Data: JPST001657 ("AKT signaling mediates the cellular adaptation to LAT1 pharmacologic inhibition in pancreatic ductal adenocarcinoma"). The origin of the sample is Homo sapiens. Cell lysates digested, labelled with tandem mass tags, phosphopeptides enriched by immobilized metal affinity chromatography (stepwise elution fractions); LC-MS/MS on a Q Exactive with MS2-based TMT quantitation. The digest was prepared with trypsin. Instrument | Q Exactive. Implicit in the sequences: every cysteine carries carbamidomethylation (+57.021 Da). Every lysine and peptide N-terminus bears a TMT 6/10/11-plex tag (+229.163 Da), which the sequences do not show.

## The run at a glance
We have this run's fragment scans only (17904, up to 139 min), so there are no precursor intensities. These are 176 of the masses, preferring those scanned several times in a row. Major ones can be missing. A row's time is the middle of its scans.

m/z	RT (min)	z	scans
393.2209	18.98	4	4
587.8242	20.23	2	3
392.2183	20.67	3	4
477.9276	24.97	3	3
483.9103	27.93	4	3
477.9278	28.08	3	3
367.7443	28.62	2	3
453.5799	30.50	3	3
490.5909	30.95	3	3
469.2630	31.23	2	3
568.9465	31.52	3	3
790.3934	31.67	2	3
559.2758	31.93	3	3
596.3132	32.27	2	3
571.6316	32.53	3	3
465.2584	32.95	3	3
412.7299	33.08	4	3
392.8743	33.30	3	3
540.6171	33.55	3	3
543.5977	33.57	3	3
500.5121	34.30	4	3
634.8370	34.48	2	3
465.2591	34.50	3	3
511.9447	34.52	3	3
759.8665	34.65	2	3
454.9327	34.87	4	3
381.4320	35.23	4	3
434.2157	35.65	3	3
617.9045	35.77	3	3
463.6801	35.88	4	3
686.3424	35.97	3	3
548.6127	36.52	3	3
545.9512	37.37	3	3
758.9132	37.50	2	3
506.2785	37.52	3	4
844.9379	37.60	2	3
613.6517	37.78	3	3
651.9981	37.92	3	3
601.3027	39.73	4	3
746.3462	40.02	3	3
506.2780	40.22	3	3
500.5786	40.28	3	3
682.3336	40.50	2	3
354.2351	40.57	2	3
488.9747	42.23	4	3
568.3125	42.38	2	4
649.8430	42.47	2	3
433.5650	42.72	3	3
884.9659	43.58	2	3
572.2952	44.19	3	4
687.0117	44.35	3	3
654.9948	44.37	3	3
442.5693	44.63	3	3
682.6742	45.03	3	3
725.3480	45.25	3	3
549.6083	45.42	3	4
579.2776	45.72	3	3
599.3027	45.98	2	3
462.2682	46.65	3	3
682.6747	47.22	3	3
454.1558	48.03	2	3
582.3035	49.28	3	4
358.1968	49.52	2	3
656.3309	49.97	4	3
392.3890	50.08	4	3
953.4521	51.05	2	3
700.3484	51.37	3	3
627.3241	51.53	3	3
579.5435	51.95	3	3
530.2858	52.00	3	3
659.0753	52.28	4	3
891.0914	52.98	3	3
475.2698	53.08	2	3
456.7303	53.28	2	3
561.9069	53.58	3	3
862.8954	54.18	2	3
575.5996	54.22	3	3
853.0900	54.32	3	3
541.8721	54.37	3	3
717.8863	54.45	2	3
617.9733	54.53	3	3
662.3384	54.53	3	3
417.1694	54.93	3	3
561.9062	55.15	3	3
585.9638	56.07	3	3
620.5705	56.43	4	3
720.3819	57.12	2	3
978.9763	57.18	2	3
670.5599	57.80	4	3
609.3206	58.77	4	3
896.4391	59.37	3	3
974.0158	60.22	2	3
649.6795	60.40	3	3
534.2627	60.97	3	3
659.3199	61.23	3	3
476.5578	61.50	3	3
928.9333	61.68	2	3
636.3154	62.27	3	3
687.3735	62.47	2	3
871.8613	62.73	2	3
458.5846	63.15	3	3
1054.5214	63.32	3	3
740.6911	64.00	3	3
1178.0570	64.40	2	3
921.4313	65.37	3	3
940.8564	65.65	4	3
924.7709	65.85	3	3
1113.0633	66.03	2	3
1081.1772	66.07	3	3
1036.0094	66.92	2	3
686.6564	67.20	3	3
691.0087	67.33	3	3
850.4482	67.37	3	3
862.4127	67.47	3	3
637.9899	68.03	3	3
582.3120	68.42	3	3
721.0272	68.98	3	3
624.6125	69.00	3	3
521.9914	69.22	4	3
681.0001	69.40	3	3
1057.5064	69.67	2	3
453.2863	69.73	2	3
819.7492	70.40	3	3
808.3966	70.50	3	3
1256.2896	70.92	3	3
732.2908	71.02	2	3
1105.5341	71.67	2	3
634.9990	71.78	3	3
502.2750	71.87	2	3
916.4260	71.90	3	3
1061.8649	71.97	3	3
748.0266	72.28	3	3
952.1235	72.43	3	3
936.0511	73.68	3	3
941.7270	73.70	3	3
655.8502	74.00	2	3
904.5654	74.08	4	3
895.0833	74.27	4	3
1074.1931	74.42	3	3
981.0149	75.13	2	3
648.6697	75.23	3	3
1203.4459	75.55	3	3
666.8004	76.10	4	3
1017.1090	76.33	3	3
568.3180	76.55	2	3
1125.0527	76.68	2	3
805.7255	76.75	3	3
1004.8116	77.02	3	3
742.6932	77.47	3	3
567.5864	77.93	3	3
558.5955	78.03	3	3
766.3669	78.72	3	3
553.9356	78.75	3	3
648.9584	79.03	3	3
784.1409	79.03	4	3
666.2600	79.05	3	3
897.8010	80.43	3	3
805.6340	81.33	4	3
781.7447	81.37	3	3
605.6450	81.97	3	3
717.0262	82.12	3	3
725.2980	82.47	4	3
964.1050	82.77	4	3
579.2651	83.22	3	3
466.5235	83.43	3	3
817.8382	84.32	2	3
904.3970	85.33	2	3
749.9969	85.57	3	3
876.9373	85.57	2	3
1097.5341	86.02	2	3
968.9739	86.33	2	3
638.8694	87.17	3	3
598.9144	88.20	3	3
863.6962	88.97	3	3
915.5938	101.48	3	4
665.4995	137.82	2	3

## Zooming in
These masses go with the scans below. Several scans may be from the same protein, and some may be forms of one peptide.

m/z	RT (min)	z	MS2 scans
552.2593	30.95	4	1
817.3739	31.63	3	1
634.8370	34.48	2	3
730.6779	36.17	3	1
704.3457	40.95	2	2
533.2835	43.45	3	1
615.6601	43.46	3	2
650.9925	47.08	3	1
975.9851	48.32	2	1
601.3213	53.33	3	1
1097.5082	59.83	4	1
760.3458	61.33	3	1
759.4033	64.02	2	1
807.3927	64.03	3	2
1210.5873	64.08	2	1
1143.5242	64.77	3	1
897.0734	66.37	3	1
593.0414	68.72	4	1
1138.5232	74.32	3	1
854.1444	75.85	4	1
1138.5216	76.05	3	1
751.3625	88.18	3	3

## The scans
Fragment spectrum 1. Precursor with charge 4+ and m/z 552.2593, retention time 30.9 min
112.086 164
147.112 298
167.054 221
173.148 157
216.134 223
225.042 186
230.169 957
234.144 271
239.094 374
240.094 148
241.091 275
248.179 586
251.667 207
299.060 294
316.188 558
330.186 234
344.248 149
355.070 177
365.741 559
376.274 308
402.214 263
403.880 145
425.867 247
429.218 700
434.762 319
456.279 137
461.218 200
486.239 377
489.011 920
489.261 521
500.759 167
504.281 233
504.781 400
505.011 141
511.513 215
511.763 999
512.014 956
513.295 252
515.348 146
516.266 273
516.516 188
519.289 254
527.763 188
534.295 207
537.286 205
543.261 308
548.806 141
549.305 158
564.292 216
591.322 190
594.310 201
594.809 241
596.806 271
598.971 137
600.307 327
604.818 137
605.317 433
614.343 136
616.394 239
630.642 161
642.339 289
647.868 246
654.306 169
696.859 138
Proposed peptide: RGSEM[+15.9949]DNNCS[+79.9663]PTRK - high, 90%
Source protein: Methyl-CpG-binding domain protein 4 (MBD4, O95243)
What each peak is: {"Imm-R-NH3": 112.086, "intact tag": 230.169, "b4^2": 330.186, "y4^2": 365.741, "y1": 376.274, "b6^2": 461.218, "b3-NH3": 513.295, "y2-NH3": 515.348, "parent-H3PO4^4": 527.763, "y7-H3PO4^2": 537.286, "y8-H3PO4^2": 594.310, "y8-H3PO4^2 iso1": 594.809, "y3-NH3": 616.394, "b4-NH3": 642.339}

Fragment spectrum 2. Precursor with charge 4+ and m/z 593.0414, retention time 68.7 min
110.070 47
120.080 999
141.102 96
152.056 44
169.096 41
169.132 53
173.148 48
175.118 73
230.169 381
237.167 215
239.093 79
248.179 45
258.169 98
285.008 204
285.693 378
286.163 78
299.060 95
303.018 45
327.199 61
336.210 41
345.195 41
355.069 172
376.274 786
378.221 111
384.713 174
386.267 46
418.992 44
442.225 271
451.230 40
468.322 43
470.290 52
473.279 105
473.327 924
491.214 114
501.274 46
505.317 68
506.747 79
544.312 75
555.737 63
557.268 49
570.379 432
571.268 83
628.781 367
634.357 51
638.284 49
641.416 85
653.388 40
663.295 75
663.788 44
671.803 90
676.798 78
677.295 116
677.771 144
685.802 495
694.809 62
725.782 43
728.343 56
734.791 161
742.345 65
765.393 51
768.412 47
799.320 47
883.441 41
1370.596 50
Proposed peptide: RTPS[+79.9663]DDEEDNLFAPPK - moderate, 75% or RT[+79.9663]PSDDEEDNLFAPPK - very low, 20%
Positional isomers that this scan does not fully resolve.
Source protein: WASH complex subunit 2A (WASHC2A, Q641Q2) (or a close relative)
What each peak is, assuming the first: {"Imm-F": 120.080, "internal AP-CO": 141.102, "internal AP": 169.096, "intact tag": 230.169, "y2^2": 237.167, "y3^2": 285.693, "b4-H3PO4^2": 327.199, "y1": 376.274, "b5-H3PO4^2": 384.713, "b1": 386.267, "b6-H3PO4^2": 442.225, "b2-NH3": 470.290, "y2": 473.327, "b6^2": 491.214, "b7-H3PO4^2": 506.747, "b7^2": 555.737, "y3": 570.379, "b8-H3PO4^2": 571.268, "b9-H3PO4^2": 628.781, "y4": 641.416, "b4-H3PO4": 653.388, "b9^2": 677.771, "b10-H3PO4^2": 685.802, "b10-H2O^2": 725.782, "b10^2": 734.791, "b11-H3PO4^2": 742.345, "b5-H3PO4": 768.412, "b6-H3PO4": 883.441, "b10-H3PO4": 1370.596}

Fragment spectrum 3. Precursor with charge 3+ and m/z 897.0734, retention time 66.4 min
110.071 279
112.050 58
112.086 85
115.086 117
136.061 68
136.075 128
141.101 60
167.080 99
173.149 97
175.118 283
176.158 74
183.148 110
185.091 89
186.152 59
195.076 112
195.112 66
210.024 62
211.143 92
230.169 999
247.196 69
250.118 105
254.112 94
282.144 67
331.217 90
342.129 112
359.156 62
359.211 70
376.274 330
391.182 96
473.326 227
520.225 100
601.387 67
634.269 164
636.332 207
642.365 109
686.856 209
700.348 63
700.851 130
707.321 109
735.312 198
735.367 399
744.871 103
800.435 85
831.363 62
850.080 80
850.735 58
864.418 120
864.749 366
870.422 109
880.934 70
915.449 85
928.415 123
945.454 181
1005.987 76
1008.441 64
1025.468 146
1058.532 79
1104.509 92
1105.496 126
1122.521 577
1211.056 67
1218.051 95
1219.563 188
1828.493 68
Proposed peptide: none found

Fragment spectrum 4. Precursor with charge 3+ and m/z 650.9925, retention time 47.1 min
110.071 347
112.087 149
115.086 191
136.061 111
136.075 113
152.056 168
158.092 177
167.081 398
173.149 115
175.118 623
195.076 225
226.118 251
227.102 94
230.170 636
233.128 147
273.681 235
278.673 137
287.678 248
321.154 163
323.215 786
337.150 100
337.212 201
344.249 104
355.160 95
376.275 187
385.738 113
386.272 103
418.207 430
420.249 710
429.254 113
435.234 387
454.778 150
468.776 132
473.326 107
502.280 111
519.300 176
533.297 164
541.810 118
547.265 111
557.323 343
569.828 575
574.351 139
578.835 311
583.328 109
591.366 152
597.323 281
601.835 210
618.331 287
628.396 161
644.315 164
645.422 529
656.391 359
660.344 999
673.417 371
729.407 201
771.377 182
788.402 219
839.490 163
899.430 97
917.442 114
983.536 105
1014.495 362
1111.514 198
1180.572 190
Proposed peptide: RTSVPS[+79.9663]PEQPQPYR - very high, 99%
Source protein: DENN domain-containing protein 1A (DENND1A, Q8TEH3)
What each peak is: {"Imm-R-NH3": 112.087, "Imm-Y": 136.075, "y1-NH3": 158.092, "y1": 175.118, "internal QP": 226.118, "internal PE": 227.102, "intact tag": 230.170, "b3-H2O^2": 278.673, "b3^2": 287.678, "y2-NH3": 321.154, "internal PEQ-H2O": 337.150, "b4^2": 337.212, "internal PEQ": 355.160, "b5^2": 385.738, "b1": 386.272, "y3-NH3": 418.207, "b6-H3PO4^2": 420.249, "y3": 435.234, "b7-H3PO4^2": 468.776, "b8-H3PO4^2": 533.297, "b3-NH3": 557.323, "b3": 574.351, "b9-H3PO4^2": 597.323, "parent-H3PO4^3": 618.331, "a4": 645.422, "b4-NH3": 656.391, "y5": 660.344, "b4": 673.417, "y6-NH3": 771.377, "y6": 788.402, "b6-H3PO4": 839.490, "y7-H2O": 899.430, "y7": 917.442, "y8": 1014.495, "y10-H3PO4": 1180.572}

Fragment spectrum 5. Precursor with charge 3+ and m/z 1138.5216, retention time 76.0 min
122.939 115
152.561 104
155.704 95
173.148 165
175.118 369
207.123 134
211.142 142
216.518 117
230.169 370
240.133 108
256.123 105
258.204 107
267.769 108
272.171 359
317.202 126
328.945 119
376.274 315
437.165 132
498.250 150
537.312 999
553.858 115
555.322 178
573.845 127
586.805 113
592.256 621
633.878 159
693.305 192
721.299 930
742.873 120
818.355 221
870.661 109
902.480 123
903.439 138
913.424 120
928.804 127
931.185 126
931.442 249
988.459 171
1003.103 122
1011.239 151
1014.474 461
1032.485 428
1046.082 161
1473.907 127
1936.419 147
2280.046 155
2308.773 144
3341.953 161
Proposed peptide: SCDEPLTPPPHS[+79.9663]PTSM[+15.9949]LQLIHDPVS[+79.9663]PR - low, 60% or SCDEPLTPPPHSPTS[+79.9663]M[+15.9949]LQLIHDPVS[+79.9663]PR - very low, 15% or SCDEPLTPPPHSPT[+79.9663]SM[+15.9949]LQLIHDPVS[+79.9663]PR - very low, 15%
Positional isomers that this scan does not fully resolve.
Source protein: Lysine-specific demethylase 2A (KDM2A, Q9Y2K7)
What each peak is, assuming the first: {"y1": 175.118, "internal PL": 211.142, "intact tag": 230.169, "y2": 272.171, "b1": 317.202, "y5-H3PO4": 537.312, "b3": 592.256, "a4": 693.305, "b4": 721.299, "b5": 818.355, "y8-H3PO4": 902.480, "a6": 903.439, "b6-H2O": 913.424, "b6": 931.442, "b7-H2O": 1014.474, "b7": 1032.485}

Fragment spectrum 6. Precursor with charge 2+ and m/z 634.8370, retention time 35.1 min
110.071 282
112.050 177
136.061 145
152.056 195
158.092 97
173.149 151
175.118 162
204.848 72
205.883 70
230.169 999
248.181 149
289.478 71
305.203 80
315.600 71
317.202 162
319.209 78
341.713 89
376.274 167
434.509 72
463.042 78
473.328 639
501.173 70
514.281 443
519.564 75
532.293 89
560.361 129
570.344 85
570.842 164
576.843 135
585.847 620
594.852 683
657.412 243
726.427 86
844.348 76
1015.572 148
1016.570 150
Proposed peptide: SQS[+79.9663]PSPK - very high, 98%
Source protein: Protein SCAF11 (SCAF11, Q99590)
What each peak is: {"intact tag": 230.169, "b1": 317.202, "y1": 376.274, "y2": 473.328, "b3-H3PO4": 514.281, "y3": 560.361, "parent-H3PO4^2": 585.847, "y4": 657.412, "y5-H3PO4": 726.427}

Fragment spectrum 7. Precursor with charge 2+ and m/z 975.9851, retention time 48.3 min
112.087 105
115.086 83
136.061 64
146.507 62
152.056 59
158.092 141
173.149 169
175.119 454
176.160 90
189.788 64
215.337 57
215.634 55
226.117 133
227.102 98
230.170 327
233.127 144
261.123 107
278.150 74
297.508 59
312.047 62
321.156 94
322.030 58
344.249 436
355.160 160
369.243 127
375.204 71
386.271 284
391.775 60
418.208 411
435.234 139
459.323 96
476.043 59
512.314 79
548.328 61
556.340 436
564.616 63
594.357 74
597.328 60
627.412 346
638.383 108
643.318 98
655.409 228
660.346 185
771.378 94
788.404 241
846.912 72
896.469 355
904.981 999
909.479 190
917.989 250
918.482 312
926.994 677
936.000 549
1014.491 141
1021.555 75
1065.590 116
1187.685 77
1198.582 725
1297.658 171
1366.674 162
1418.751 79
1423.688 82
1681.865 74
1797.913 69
The same neutral mass as scan 4, in a different charge state. A modification may sit on another residue here, which would move the fragments between the two sites. The peaks in common include scan 4's b1, y1, y3, y5, y6 and y8.
Proposed peptide: RTS[+79.9663]VPSPEQPQPYR - very high, 98%
Source protein: DENN domain-containing protein 1A (DENND1A, Q8TEH3)
What each peak is: {"Imm-R-NH3": 112.087, "y1-NH3": 158.092, "y1": 175.119, "internal QP": 226.117, "internal PE": 227.102, "intact tag": 230.170, "internal PY-CO": 233.127, "internal PY": 261.123, "y2-NH3": 321.156, "internal PEQ": 355.160, "b1": 386.271, "y3-NH3": 418.208, "y3": 435.234, "a2": 459.323, "b3-H3PO4": 556.340, "b9-H3PO4^2": 597.328, "y5-NH3": 643.318, "b4-H3PO4": 655.409, "y5": 660.346, "y6-NH3": 771.378, "y6": 788.404, "parent-H3PO4^2": 926.994, "y8": 1014.491, "b8-H3PO4": 1065.590, "y10": 1198.582, "y11": 1297.658, "y12-H3PO4": 1366.674, "b11-H3PO4": 1418.751}

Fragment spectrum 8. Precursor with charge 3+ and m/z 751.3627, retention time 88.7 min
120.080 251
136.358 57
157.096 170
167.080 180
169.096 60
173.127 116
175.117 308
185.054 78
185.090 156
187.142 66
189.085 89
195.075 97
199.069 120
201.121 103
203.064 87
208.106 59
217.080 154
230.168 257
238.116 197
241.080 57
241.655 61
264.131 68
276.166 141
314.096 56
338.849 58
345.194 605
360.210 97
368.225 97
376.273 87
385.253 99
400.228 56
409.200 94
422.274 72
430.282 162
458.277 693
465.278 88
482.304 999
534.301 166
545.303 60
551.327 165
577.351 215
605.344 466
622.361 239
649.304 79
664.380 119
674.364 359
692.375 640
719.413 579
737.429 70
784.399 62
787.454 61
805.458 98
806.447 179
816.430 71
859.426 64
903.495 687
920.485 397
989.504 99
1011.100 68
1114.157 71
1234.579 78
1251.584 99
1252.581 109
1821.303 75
Proposed peptide: DLFSLDSEDPSPAS[+79.9663]PPLR - very high, 99%
Source protein: PAXIP1-associated glutamate-rich protein 1 (PAGR1, Q9BTK6)
What each peak is: {"Imm-F": 120.080, "internal PS-CO": 157.096, "internal PS-H2O": 167.080, "internal PA": 169.096, "internal SL-CO": 173.127, "y1": 175.117, "internal DS-H2O": 185.054, "internal PS": 185.090, "internal SE-CO": 189.085, "internal SE-H2O": 199.069, "internal SL": 201.121, "internal DS": 203.064, "internal SE": 217.080, "intact tag": 230.168, "y4^2": 241.655, "y5-H3PO4^2": 276.166, "b1": 345.194, "y7-H3PO4^2": 360.210, "y3-NH3": 368.225, "y3": 385.253, "y7^2": 409.200, "a2": 430.282, "b2": 458.277, "y4-NH3": 465.278, "y4": 482.304, "y5-H3PO4": 551.327, "a3": 577.351, "b3": 605.344, "y6-H3PO4": 622.361, "y5": 649.304, "a4": 664.380, "b4-H2O": 674.364, "b4": 692.375, "y7-H3PO4": 719.413, "b5-H2O": 787.454, "b5": 805.458, "y8-H3PO4": 806.447, "y9-H3PO4": 903.495, "b6": 920.485, "b7-H2O": 989.504, "b9": 1251.584, "b9 iso1": 1252.581}

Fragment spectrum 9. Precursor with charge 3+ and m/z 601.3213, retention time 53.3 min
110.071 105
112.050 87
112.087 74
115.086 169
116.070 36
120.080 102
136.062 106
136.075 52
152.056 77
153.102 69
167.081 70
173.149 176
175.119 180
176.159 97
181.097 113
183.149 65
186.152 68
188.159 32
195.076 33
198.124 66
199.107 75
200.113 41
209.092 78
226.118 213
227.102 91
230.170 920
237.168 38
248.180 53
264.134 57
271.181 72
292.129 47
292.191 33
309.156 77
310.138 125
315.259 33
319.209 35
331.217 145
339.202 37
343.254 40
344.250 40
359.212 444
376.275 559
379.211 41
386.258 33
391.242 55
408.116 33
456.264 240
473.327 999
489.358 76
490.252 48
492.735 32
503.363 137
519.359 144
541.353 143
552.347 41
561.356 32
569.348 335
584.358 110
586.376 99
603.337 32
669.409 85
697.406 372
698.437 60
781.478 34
Proposed peptide: EPIQPET[+79.9663]PQPK - very high, 99%
Source protein: DNA primase large subunit (PRIM2, P49643)
What each peak is: {"internal QP-CO": 198.124, "internal PE-CO": 199.107, "internal PE-H2O": 209.092, "internal QP": 226.118, "internal PE": 227.102, "intact tag": 230.170, "y2^2": 237.168, "a1": 331.217, "internal PIQ": 339.202, "b1": 359.212, "y1": 376.275, "y5-H3PO4^2": 391.242, "internal PET[+79.9663]": 408.116, "b2": 456.264, "y2": 473.327, "a3": 541.353, "b3": 569.348, "y3-NH3": 584.358, "a4": 669.409, "b4": 697.406, "y4": 698.437, "y5-H3PO4": 781.478}

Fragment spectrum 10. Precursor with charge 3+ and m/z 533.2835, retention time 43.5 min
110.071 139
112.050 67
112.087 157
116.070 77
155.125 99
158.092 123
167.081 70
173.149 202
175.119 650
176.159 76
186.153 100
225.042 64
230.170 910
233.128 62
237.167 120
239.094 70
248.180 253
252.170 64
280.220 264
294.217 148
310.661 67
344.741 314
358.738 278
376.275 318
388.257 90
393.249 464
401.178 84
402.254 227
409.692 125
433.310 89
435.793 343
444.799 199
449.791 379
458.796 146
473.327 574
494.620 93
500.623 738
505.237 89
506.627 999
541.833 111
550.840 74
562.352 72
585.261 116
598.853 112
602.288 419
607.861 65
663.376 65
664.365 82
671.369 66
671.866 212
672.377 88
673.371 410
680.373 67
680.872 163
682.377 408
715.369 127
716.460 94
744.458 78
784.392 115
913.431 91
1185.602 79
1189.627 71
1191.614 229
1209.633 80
Proposed peptide: KES[+79.9663]LPSNER - very high, 99%
Source protein: Histone-lysine N-methyltransferase ASH1L (ASH1L, Q9NR48)
What each peak is: {"Imm-R-NH3": 112.087, "y1-NH3": 158.092, "y1": 175.119, "intact tag": 230.170, "b1^2": 294.217, "b2^2": 358.738, "b3-H3PO4^2": 393.249, "y3-NH3": 401.178, "b4-H3PO4^2": 449.791, "parent-H3PO4^3": 500.623, "y4": 505.237, "b6-H3PO4^2": 541.833, "y5-NH3": 585.261, "b7-H3PO4^2": 598.853, "y5": 602.288, "b8-H3PO4^2": 663.376, "y6": 715.369, "y7-H3PO4": 784.392, "y8-H3PO4": 913.431}

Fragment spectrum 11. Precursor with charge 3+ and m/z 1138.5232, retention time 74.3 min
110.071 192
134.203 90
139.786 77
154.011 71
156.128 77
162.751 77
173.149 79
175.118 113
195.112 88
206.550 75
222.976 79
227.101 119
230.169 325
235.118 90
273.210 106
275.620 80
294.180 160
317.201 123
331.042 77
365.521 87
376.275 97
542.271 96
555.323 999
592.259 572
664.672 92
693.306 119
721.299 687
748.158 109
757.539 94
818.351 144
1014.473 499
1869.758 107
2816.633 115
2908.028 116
Proposed peptide: SCDEPLT[+79.9663]PPPHS[+79.9663]PTSM[+15.9949]LQLIHDPVSPR - low, 45% or SCDEPLT[+79.9663]PPPHSPTS[+79.9663]M[+15.9949]LQLIHDPVSPR - very low, 20% or SCDEPLT[+79.9663]PPPHSPT[+79.9663]SM[+15.9949]LQLIHDPVSPR - very low, 15%
Positional isomers that this scan does not fully resolve.
Source protein: Lysine-specific demethylase 2A (KDM2A, Q9Y2K7)
What each peak is, assuming the first: {"Imm-H": 110.071, "y1": 175.118, "internal PP": 195.112, "internal EP": 227.101, "intact tag": 230.169, "internal PH": 235.118, "b1": 317.201, "y5": 555.323, "b3": 592.259, "a4": 693.306, "b4": 721.299, "b5": 818.351, "b7-H3PO4": 1014.473}

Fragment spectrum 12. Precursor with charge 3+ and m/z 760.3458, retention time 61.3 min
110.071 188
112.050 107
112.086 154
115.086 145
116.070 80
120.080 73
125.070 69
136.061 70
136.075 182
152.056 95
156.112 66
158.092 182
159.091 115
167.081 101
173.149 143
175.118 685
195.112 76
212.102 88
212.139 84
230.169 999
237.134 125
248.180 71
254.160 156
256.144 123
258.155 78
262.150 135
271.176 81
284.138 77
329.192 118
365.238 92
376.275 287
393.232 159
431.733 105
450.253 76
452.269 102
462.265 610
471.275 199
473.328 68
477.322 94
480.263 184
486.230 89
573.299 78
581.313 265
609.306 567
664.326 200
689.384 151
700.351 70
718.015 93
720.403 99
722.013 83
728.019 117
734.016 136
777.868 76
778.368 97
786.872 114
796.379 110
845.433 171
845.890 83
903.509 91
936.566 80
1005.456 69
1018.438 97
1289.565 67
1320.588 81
Proposed peptide: YSEPRPWSS[+79.9663]TDSDSSLR - low, 40% or YSEPRPWS[+79.9663]STDSDSSLR - very low, 30% or YSEPRPWSST[+79.9663]DSDSSLR - very low, 25%
Positional isomers that this scan does not fully resolve.
Source protein: R3H domain-containing protein 1 (R3HDM1, Q15032)
What each peak is, assuming the first: {"Imm-R-NH3": 112.086, "Imm-Y": 136.075, "y1-NH3": 158.092, "Imm-W": 159.091, "y1": 175.118, "intact tag": 230.169, "internal PR": 254.160, "internal PW-CO": 256.144, "y2-NH3": 271.176, "internal PW": 284.138, "a1": 365.238, "b1": 393.232, "b5^2": 431.733, "a2": 452.269, "y4": 462.265, "b2": 480.263, "b7^2": 573.299, "a3": 581.313, "b3": 609.306, "y6": 664.326, "y14-H3PO4^2": 786.872, "b5-NH3": 845.433}

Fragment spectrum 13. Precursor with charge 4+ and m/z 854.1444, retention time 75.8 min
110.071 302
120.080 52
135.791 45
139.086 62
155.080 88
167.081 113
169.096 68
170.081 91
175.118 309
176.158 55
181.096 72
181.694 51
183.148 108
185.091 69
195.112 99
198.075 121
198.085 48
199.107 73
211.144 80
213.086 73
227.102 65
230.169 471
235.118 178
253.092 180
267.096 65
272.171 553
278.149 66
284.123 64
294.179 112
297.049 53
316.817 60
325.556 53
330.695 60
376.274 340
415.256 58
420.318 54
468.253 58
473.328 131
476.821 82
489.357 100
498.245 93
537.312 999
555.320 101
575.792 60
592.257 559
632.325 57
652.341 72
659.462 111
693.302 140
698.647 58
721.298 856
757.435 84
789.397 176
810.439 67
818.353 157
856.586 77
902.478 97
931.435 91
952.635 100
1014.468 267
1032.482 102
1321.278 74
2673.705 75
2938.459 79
Proposed peptide: SCDEPLTPPPHS[+79.9663]PTSM[+15.9949]LQLIHDPVS[+79.9663]PR - moderate, 65% or SCDEPLTPPPHSPTS[+79.9663]M[+15.9949]LQLIHDPVS[+79.9663]PR - very low, 15% or SCDEPLTPPPHSPT[+79.9663]SM[+15.9949]LQLIHDPVS[+79.9663]PR - very low, 10%
Positional isomers that this scan does not fully resolve.
Source protein: Lysine-specific demethylase 2A (KDM2A, Q9Y2K7)
What each peak is, assuming the first: {"Imm-H": 110.071, "y1": 175.118, "internal TP-H2O": 181.096, "internal PL-CO": 183.148, "internal DP-CO": 185.091, "internal PP": 195.112, "internal TP": 199.107, "internal PL": 211.144, "internal DP": 213.086, "internal EP": 227.102, "intact tag": 230.169, "internal PH": 235.118, "internal HD": 253.092, "y2": 272.171, "y5-H3PO4": 537.312, "b3": 592.257, "y6-H3PO4": 652.341, "a4": 693.302, "b4": 721.298, "y7-H3PO4": 789.397, "b5": 818.353, "y8-H3PO4": 902.478, "b6": 931.435, "b7-H2O": 1014.468, "b7": 1032.482}

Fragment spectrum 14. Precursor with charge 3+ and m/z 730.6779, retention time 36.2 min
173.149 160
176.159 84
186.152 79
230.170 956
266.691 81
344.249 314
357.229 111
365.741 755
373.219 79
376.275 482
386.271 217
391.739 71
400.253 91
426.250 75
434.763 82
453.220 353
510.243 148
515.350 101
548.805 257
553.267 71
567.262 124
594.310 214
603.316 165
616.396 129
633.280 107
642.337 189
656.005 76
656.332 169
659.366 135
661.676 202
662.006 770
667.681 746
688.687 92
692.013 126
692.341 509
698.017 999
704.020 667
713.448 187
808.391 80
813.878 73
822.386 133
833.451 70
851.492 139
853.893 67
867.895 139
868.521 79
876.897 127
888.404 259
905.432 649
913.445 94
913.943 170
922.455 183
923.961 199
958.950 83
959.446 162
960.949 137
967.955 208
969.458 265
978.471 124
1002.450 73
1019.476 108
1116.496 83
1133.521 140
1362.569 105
Against scan 1, the neutral mass is about 16.00 Da lighter. The peaks in common include that scan's y1 and y4^2. Shifted by that mass, divided by the ion's charge: scan 1's b6^2 to 453.220.
Proposed peptide: RGSEMDNNCS[+79.9663]PTRK - very high, 99%
Source protein: Methyl-CpG-binding domain protein 4 (MBD4, O95243)
What each peak is: {"intact tag": 230.170, "y2^2": 266.691, "y4-NH3^2": 357.229, "y4^2": 365.741, "y1": 376.275, "b1": 386.271, "y5-H3PO4^2": 400.253, "b6^2": 453.220, "b7^2": 510.243, "y2-NH3": 515.350, "b8^2": 567.262, "y8-H3PO4^2": 594.310, "y3-NH3": 616.396, "b4-NH3": 642.337, "b4": 659.366, "parent-H3PO4^3": 698.017, "y4-NH3": 713.448, "y13-H3PO4^2": 853.893, "b6-NH3": 888.404, "b6": 905.432, "b7-NH3": 1002.450, "b7": 1019.476, "b8-NH3": 1116.496, "b8": 1133.521, "b10-H3PO4": 1362.569}

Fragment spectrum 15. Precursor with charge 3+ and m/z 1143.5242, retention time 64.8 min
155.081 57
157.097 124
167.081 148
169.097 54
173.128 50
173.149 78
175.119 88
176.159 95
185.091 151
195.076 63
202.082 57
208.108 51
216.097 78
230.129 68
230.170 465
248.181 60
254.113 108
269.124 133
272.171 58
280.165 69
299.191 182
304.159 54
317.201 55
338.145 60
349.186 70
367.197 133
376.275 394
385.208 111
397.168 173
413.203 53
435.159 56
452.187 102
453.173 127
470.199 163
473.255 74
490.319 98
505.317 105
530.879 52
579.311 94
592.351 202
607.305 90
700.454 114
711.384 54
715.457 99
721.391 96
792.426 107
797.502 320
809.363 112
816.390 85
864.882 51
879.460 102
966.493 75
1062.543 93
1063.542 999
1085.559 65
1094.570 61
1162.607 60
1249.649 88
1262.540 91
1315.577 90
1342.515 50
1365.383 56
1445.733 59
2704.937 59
Proposed peptide: S[+79.9663]PISDNSGCDAPGNSNPSLSVPSSAESEK - very high, 98%
Source protein: Protein SCAF11 (SCAF11, Q99590)
What each peak is: {"intact tag": 230.170, "internal PGN": 269.124, "y1": 376.275, "internal PSLS": 385.208, "b1": 397.168, "internal PISD": 413.203, "internal PGNSN": 470.199, "y2": 505.317, "a3": 579.311, "y3": 592.351, "b3": 607.305, "b5-H3PO4": 711.384, "y4": 721.391, "y5": 792.426, "b5": 809.363, "y6": 879.460, "y7": 966.493, "y8": 1063.542, "y9": 1162.607, "y10": 1249.649, "b11-H3PO4": 1315.577, "b10": 1342.515}

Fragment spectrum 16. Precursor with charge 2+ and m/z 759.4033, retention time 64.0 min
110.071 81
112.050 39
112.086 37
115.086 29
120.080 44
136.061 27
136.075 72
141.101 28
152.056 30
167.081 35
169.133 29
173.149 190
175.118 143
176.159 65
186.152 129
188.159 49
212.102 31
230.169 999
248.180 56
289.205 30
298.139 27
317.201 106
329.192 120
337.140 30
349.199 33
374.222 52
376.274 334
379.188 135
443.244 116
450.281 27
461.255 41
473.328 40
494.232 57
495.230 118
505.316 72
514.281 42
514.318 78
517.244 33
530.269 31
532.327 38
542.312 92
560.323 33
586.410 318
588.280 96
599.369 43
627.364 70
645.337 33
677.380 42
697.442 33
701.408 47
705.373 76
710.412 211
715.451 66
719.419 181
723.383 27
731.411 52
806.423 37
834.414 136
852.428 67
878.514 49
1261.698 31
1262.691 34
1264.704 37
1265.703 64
Proposed peptide: SGS[+79.9663]VYEPLK - very high, 99%
Source protein: Phosphorylase b kinase regulatory subunit beta (PHKB, Q93100)
What each peak is: {"Imm-Y": 136.075, "intact tag": 230.169, "a1": 289.205, "b1": 317.201, "b2": 374.222, "y1": 376.274, "b3-H3PO4": 443.244, "b4-H3PO4": 542.312, "y3": 586.410, "y4-H2O": 697.442, "b5-H3PO4": 705.373, "parent-H3PO4^2": 710.412, "y4": 715.451, "b6-H3PO4": 834.414, "y5": 878.514}

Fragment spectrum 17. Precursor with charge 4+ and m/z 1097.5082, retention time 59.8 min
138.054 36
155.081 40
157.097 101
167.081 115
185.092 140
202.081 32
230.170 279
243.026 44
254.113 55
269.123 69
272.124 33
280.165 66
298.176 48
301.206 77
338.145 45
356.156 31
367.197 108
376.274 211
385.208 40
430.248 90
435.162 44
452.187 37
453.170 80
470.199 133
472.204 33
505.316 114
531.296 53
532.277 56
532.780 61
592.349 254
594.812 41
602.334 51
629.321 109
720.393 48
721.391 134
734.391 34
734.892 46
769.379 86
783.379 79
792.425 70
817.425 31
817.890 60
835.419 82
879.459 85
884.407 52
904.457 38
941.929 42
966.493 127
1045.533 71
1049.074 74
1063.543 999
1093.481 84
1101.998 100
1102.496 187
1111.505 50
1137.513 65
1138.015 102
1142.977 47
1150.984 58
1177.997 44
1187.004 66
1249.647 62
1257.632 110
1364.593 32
Relative to scan 15, this peptide measures about 958.45 Da heavier. Shared peaks include that scan's y2, y3, y4, y5, y6, y7, y8 and y10.
Proposed peptide: AETASQSQRS[+79.9663]PISDNSGCDAPGNSNPSLSVPSSAESEK - very high, 98%
Source protein: Protein SCAF11 (SCAF11, Q99590)
What each peak is: {"internal PG": 155.081, "internal PS-CO": 157.097, "internal PS-H2O": 167.081, "internal PS": 185.092, "internal NS": 202.081, "intact tag": 230.170, "internal PSS-H2O": 254.113, "internal PGN": 269.123, "internal PSS": 272.124, "internal PIS-H2O": 280.165, "internal PIS": 298.176, "b1": 301.206, "internal PGNS": 356.156, "y1": 376.274, "internal PSLS": 385.208, "b2": 430.248, "internal PGNSN": 470.199, "internal PSSAE": 472.204, "y2": 505.316, "b3": 531.296, "y8^2": 532.277, "y8^2 iso1": 532.780, "y3": 592.349, "b9^2": 594.812, "b4": 602.334, "b10-H3PO4^2": 629.321, "y4": 721.391, "b12-H3PO4^2": 734.391, "b12-H3PO4^2 iso1": 734.892, "b12^2": 783.379, "y5": 792.425, "b6": 817.425, "b13-H2O^2": 817.890, "b14-H3PO4^2": 835.419, "y6": 879.459, "b14^2": 884.407, "b7": 904.457, "y7": 966.493, "y8-H2O": 1045.533, "y8": 1063.543, "b19-H3PO4^2": 1101.998, "b19-H3PO4^2 iso1": 1102.496, "b20-H3PO4^2": 1137.513, "b20-H3PO4^2 iso1": 1138.015, "b19^2": 1150.984, "b20-NH3^2": 1177.997, "y10": 1249.647, "b10-H3PO4": 1257.632}

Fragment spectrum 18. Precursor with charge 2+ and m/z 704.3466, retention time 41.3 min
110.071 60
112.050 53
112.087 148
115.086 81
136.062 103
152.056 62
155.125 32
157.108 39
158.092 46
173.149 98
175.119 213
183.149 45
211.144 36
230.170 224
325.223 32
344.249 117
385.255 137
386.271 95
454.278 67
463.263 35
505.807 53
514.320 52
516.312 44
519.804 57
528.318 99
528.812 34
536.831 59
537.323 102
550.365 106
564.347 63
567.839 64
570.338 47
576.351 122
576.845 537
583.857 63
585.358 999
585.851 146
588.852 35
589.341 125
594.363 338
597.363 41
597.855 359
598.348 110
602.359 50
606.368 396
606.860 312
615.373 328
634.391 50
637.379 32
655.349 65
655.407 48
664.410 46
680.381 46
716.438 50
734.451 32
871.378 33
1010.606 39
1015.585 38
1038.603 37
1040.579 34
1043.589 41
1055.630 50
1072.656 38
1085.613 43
Proposed peptide: not identified

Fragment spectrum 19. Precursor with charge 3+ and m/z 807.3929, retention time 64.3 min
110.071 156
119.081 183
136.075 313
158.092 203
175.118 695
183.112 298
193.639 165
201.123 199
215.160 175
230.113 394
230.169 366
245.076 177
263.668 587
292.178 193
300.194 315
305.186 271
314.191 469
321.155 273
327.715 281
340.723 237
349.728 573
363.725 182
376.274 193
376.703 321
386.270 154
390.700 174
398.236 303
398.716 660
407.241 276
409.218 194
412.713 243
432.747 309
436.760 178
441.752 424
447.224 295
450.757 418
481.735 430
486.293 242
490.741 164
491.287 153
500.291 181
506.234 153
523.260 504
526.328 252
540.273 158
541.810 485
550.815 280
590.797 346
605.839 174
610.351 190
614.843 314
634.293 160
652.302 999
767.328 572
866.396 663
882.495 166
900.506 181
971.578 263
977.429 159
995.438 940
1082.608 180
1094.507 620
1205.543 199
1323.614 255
Proposed peptide: RAS[+79.9663]TVSSVTQVEVDENAYR - high, 95%
Source protein: Neuroepithelial cell-transforming gene 1 protein (NET1, Q7Z628)
What each peak is: {"Imm-Y": 136.075, "y1-NH3": 158.092, "y1": 175.118, "internal TV-H2O": 183.112, "b1^2": 193.639, "internal TV": 201.123, "internal TQ": 230.113, "intact tag": 230.169, "internal DE": 245.076, "b3-H3PO4^2": 263.668, "b4-H3PO4^2": 314.191, "y2-NH3": 321.155, "b5-H3PO4^2": 363.725, "b1": 386.270, "b6-H3PO4^2": 407.241, "y3": 409.218, "b5^2": 412.713, "b6-H2O^2": 447.224, "b7-H3PO4^2": 450.757, "b7-H2O^2": 490.741, "b8-H3PO4^2": 500.291, "y4-NH3": 506.234, "y4": 523.260, "b3-H3PO4": 526.328, "b8-H2O^2": 540.273, "b9-H3PO4^2": 550.815, "b9-H2O^2": 590.797, "b10-H3PO4^2": 614.843, "y5-H2O": 634.293, "y5": 652.302, "y6": 767.328, "y7": 866.396, "b7-H3PO4": 900.506, "y8-H2O": 977.429, "y8": 995.438, "y9": 1094.507, "y10-NH3": 1205.543, "y11": 1323.614}

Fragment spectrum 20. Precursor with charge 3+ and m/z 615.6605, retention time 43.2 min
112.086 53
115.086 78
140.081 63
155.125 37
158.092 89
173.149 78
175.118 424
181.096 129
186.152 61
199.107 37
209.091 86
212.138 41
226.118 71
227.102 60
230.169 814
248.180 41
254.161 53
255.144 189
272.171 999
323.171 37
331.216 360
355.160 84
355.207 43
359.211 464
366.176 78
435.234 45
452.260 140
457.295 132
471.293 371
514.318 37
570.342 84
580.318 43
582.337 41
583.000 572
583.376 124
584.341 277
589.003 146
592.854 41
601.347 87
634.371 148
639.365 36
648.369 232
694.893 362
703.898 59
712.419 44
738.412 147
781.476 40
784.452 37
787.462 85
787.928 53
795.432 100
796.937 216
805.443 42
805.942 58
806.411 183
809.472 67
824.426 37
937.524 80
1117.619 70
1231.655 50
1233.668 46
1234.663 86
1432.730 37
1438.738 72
Proposed peptide: EPQKPEQPT[+79.9663]PR - very high, 99%
Source protein: WASH complex subunit 2A (WASHC2A, Q641Q2) (or a close relative)
What each peak is: {"Imm-R-NH3": 112.086, "y1-NH3": 158.092, "y1": 175.118, "internal PE-CO": 199.107, "internal PE-H2O": 209.091, "internal PQ": 226.118, "internal PE": 227.102, "intact tag": 230.169, "y2-H2O": 254.161, "y2-NH3": 255.144, "y2": 272.171, "a1": 331.216, "internal PEQ": 355.160, "y3-H3PO4": 355.207, "b1": 359.211, "y4-H3PO4": 452.260, "b4^2": 471.293, "y5-H3PO4": 580.318, "y8-H3PO4^2": 582.337, "parent-H3PO4^3": 583.000, "internal PQK": 583.376, "b6^2": 584.341, "b7-H2O^2": 639.365, "b7^2": 648.369, "y10-H3PO4^2": 694.893, "internal QKPE": 712.419, "b9-H3PO4^2": 738.412, "y7-H3PO4": 806.411, "internal PQKPE": 809.472, "internal PQKPEQ": 937.524}

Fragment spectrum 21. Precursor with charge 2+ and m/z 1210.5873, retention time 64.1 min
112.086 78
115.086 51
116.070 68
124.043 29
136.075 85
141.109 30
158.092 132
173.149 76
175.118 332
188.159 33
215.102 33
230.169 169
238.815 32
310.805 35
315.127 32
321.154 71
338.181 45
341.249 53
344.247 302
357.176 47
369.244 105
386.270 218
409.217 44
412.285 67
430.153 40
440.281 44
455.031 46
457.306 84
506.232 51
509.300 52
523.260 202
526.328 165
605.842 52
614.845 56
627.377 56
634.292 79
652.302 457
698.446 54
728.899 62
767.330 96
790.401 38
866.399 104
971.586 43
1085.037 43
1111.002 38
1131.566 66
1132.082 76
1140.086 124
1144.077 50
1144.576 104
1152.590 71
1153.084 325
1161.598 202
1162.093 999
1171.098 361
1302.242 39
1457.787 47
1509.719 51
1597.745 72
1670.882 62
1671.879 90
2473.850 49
Same neutral mass as scan 19, in a different charge state and at about the same time. The peaks in common include scan 19's b1, y1, y3, y4, y5, y6 and y7.
Proposed peptide: RAS[+79.9663]TVSSVTQVEVDENAYR - moderate, 65% or RAST[+79.9663]VSSVTQVEVDENAYR - very low, 15% or RASTVS[+79.9663]SVTQVEVDENAYR - very low, 10%
Positional isomers that this scan does not fully resolve.
Source protein: Neuroepithelial cell-transforming gene 1 protein (NET1, Q7Z628)
What each peak is, assuming the first: {"Imm-R-NH3": 112.086, "Imm-Y": 136.075, "y1-NH3": 158.092, "y1": 175.118, "intact tag": 230.169, "internal ENA": 315.127, "y2-NH3": 321.154, "y2": 338.181, "internal QVE": 357.176, "b1": 386.270, "y3": 409.217, "internal DENA": 430.153, "b2-NH3": 440.281, "b2": 457.306, "y4-NH3": 506.232, "y4": 523.260, "b3-H3PO4": 526.328, "b10-H3PO4^2": 614.845, "b4-H3PO4": 627.377, "y5-H2O": 634.292, "y5": 652.302, "b12-H3PO4^2": 728.899, "y6": 767.330, "y7": 866.399, "parent-H3PO4^2": 1161.598, "y13": 1509.719, "b14-H3PO4": 1670.882, "b14-H3PO4 iso1": 1671.879}

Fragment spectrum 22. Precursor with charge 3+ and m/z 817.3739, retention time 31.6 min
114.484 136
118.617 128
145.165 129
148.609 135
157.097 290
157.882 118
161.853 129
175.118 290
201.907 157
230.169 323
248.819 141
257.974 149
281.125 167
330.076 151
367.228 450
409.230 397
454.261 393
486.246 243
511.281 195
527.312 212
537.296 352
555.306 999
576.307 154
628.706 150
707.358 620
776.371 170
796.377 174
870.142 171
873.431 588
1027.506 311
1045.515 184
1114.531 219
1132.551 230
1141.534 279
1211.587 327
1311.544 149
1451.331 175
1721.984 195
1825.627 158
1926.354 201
Proposed peptide: HSTPSNSSNPSGPPS[+79.9663]PNSPHR - high, 85% or HSTPSNSSNPS[+79.9663]GPPSPNSPHR - very low, 10%
Positional isomers that this scan does not fully resolve.
Source protein: Serine/threonine-protein kinase MRCK beta (CDC42BPB, Q9Y5S2)
What each peak is, assuming the first: {"y1": 175.118, "intact tag": 230.169, "b1": 367.228, "y3": 409.230, "b2": 454.261, "a3": 527.312, "b3-H2O": 537.296, "b3": 555.306, "y6": 707.358, "y7-H3PO4": 776.371, "y8-H3PO4": 873.431, "b8": 1027.506, "y11-H3PO4": 1114.531, "b9": 1141.534, "y12-H3PO4": 1211.587}

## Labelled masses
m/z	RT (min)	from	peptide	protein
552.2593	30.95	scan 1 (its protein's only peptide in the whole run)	RGSEM[+15.9949]DNNCS[+79.9663]PTRK	MBD4 (rests on one peptide)
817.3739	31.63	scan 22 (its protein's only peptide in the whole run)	HSTPSNSSNPSGPPS[+79.9663]PNSPHR (site uncertain)	CDC42BPB (rests on one peptide)
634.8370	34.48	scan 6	SQS[+79.9663]PSPK	SCAF11
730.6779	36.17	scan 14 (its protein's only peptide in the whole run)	RGSEMDNNCS[+79.9663]PTRK	MBD4 (rests on one peptide)
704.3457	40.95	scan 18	unknown	-
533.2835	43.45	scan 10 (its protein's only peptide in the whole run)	KES[+79.9663]LPSNER	ASH1L (rests on one peptide)
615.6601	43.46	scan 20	EPQKPEQPT[+79.9663]PR	WASHC2A (or a close relative)
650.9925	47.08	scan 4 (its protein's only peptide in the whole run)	RTSVPS[+79.9663]PEQPQPYR	DENND1A (rests on one peptide)
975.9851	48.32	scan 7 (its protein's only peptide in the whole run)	RTS[+79.9663]VPSPEQPQPYR	DENND1A (rests on one peptide)
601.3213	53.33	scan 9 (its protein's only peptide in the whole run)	EPIQPET[+79.9663]PQPK	PRIM2 (rests on one peptide)
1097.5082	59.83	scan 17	AETASQSQRS[+79.9663]PISDNSGCDAPGNSNPSLSVPSSAESEK	SCAF11
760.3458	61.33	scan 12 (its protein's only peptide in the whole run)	YSEPRPWSS[+79.9663]TDSDSSLR (site uncertain)	R3HDM1 (rests on one peptide)
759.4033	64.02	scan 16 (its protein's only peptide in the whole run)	SGS[+79.9663]VYEPLK	PHKB (rests on one peptide)
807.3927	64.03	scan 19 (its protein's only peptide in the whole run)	RAS[+79.9663]TVSSVTQVEVDENAYR	NET1 (rests on one peptide)
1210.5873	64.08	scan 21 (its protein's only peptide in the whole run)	RAS[+79.9663]TVSSVTQVEVDENAYR (site uncertain)	NET1 (rests on one peptide)
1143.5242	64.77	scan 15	S[+79.9663]PISDNSGCDAPGNSNPSLSVPSSAESEK	SCAF11
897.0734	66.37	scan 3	unknown	-
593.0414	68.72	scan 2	RTPS[+79.9663]DDEEDNLFAPPK (site uncertain)	WASHC2A (or a close relative)
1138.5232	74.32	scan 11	SCDEPLT[+79.9663]PPPHS[+79.9663]PTSM[+15.9949]LQLIHDPVSPR (site uncertain)	KDM2A
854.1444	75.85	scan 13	SCDEPLTPPPHS[+79.9663]PTSM[+15.9949]LQLIHDPVS[+79.9663]PR (site uncertain)	KDM2A
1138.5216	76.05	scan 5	SCDEPLTPPPHS[+79.9663]PTSM[+15.9949]LQLIHDPVS[+79.9663]PR (site uncertain)	KDM2A
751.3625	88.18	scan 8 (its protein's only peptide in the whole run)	DLFSLDSEDPSPAS[+79.9663]PPLR	PAGR1 (rests on one peptide)

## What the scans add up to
- Scans 2 and 20: 2 peptides of WASH complex subunit 2A (WASHC2A, Q641Q2). These scans cover residues 330-345 and 429-439 of its 1341 residues. Each could also come from a close relative.
- Scans 6, 15 and 17: 3 peptides of Protein SCAF11 (SCAF11, Q99590). These scans cover residues 329-366 and 830-836 of its 1463 residues.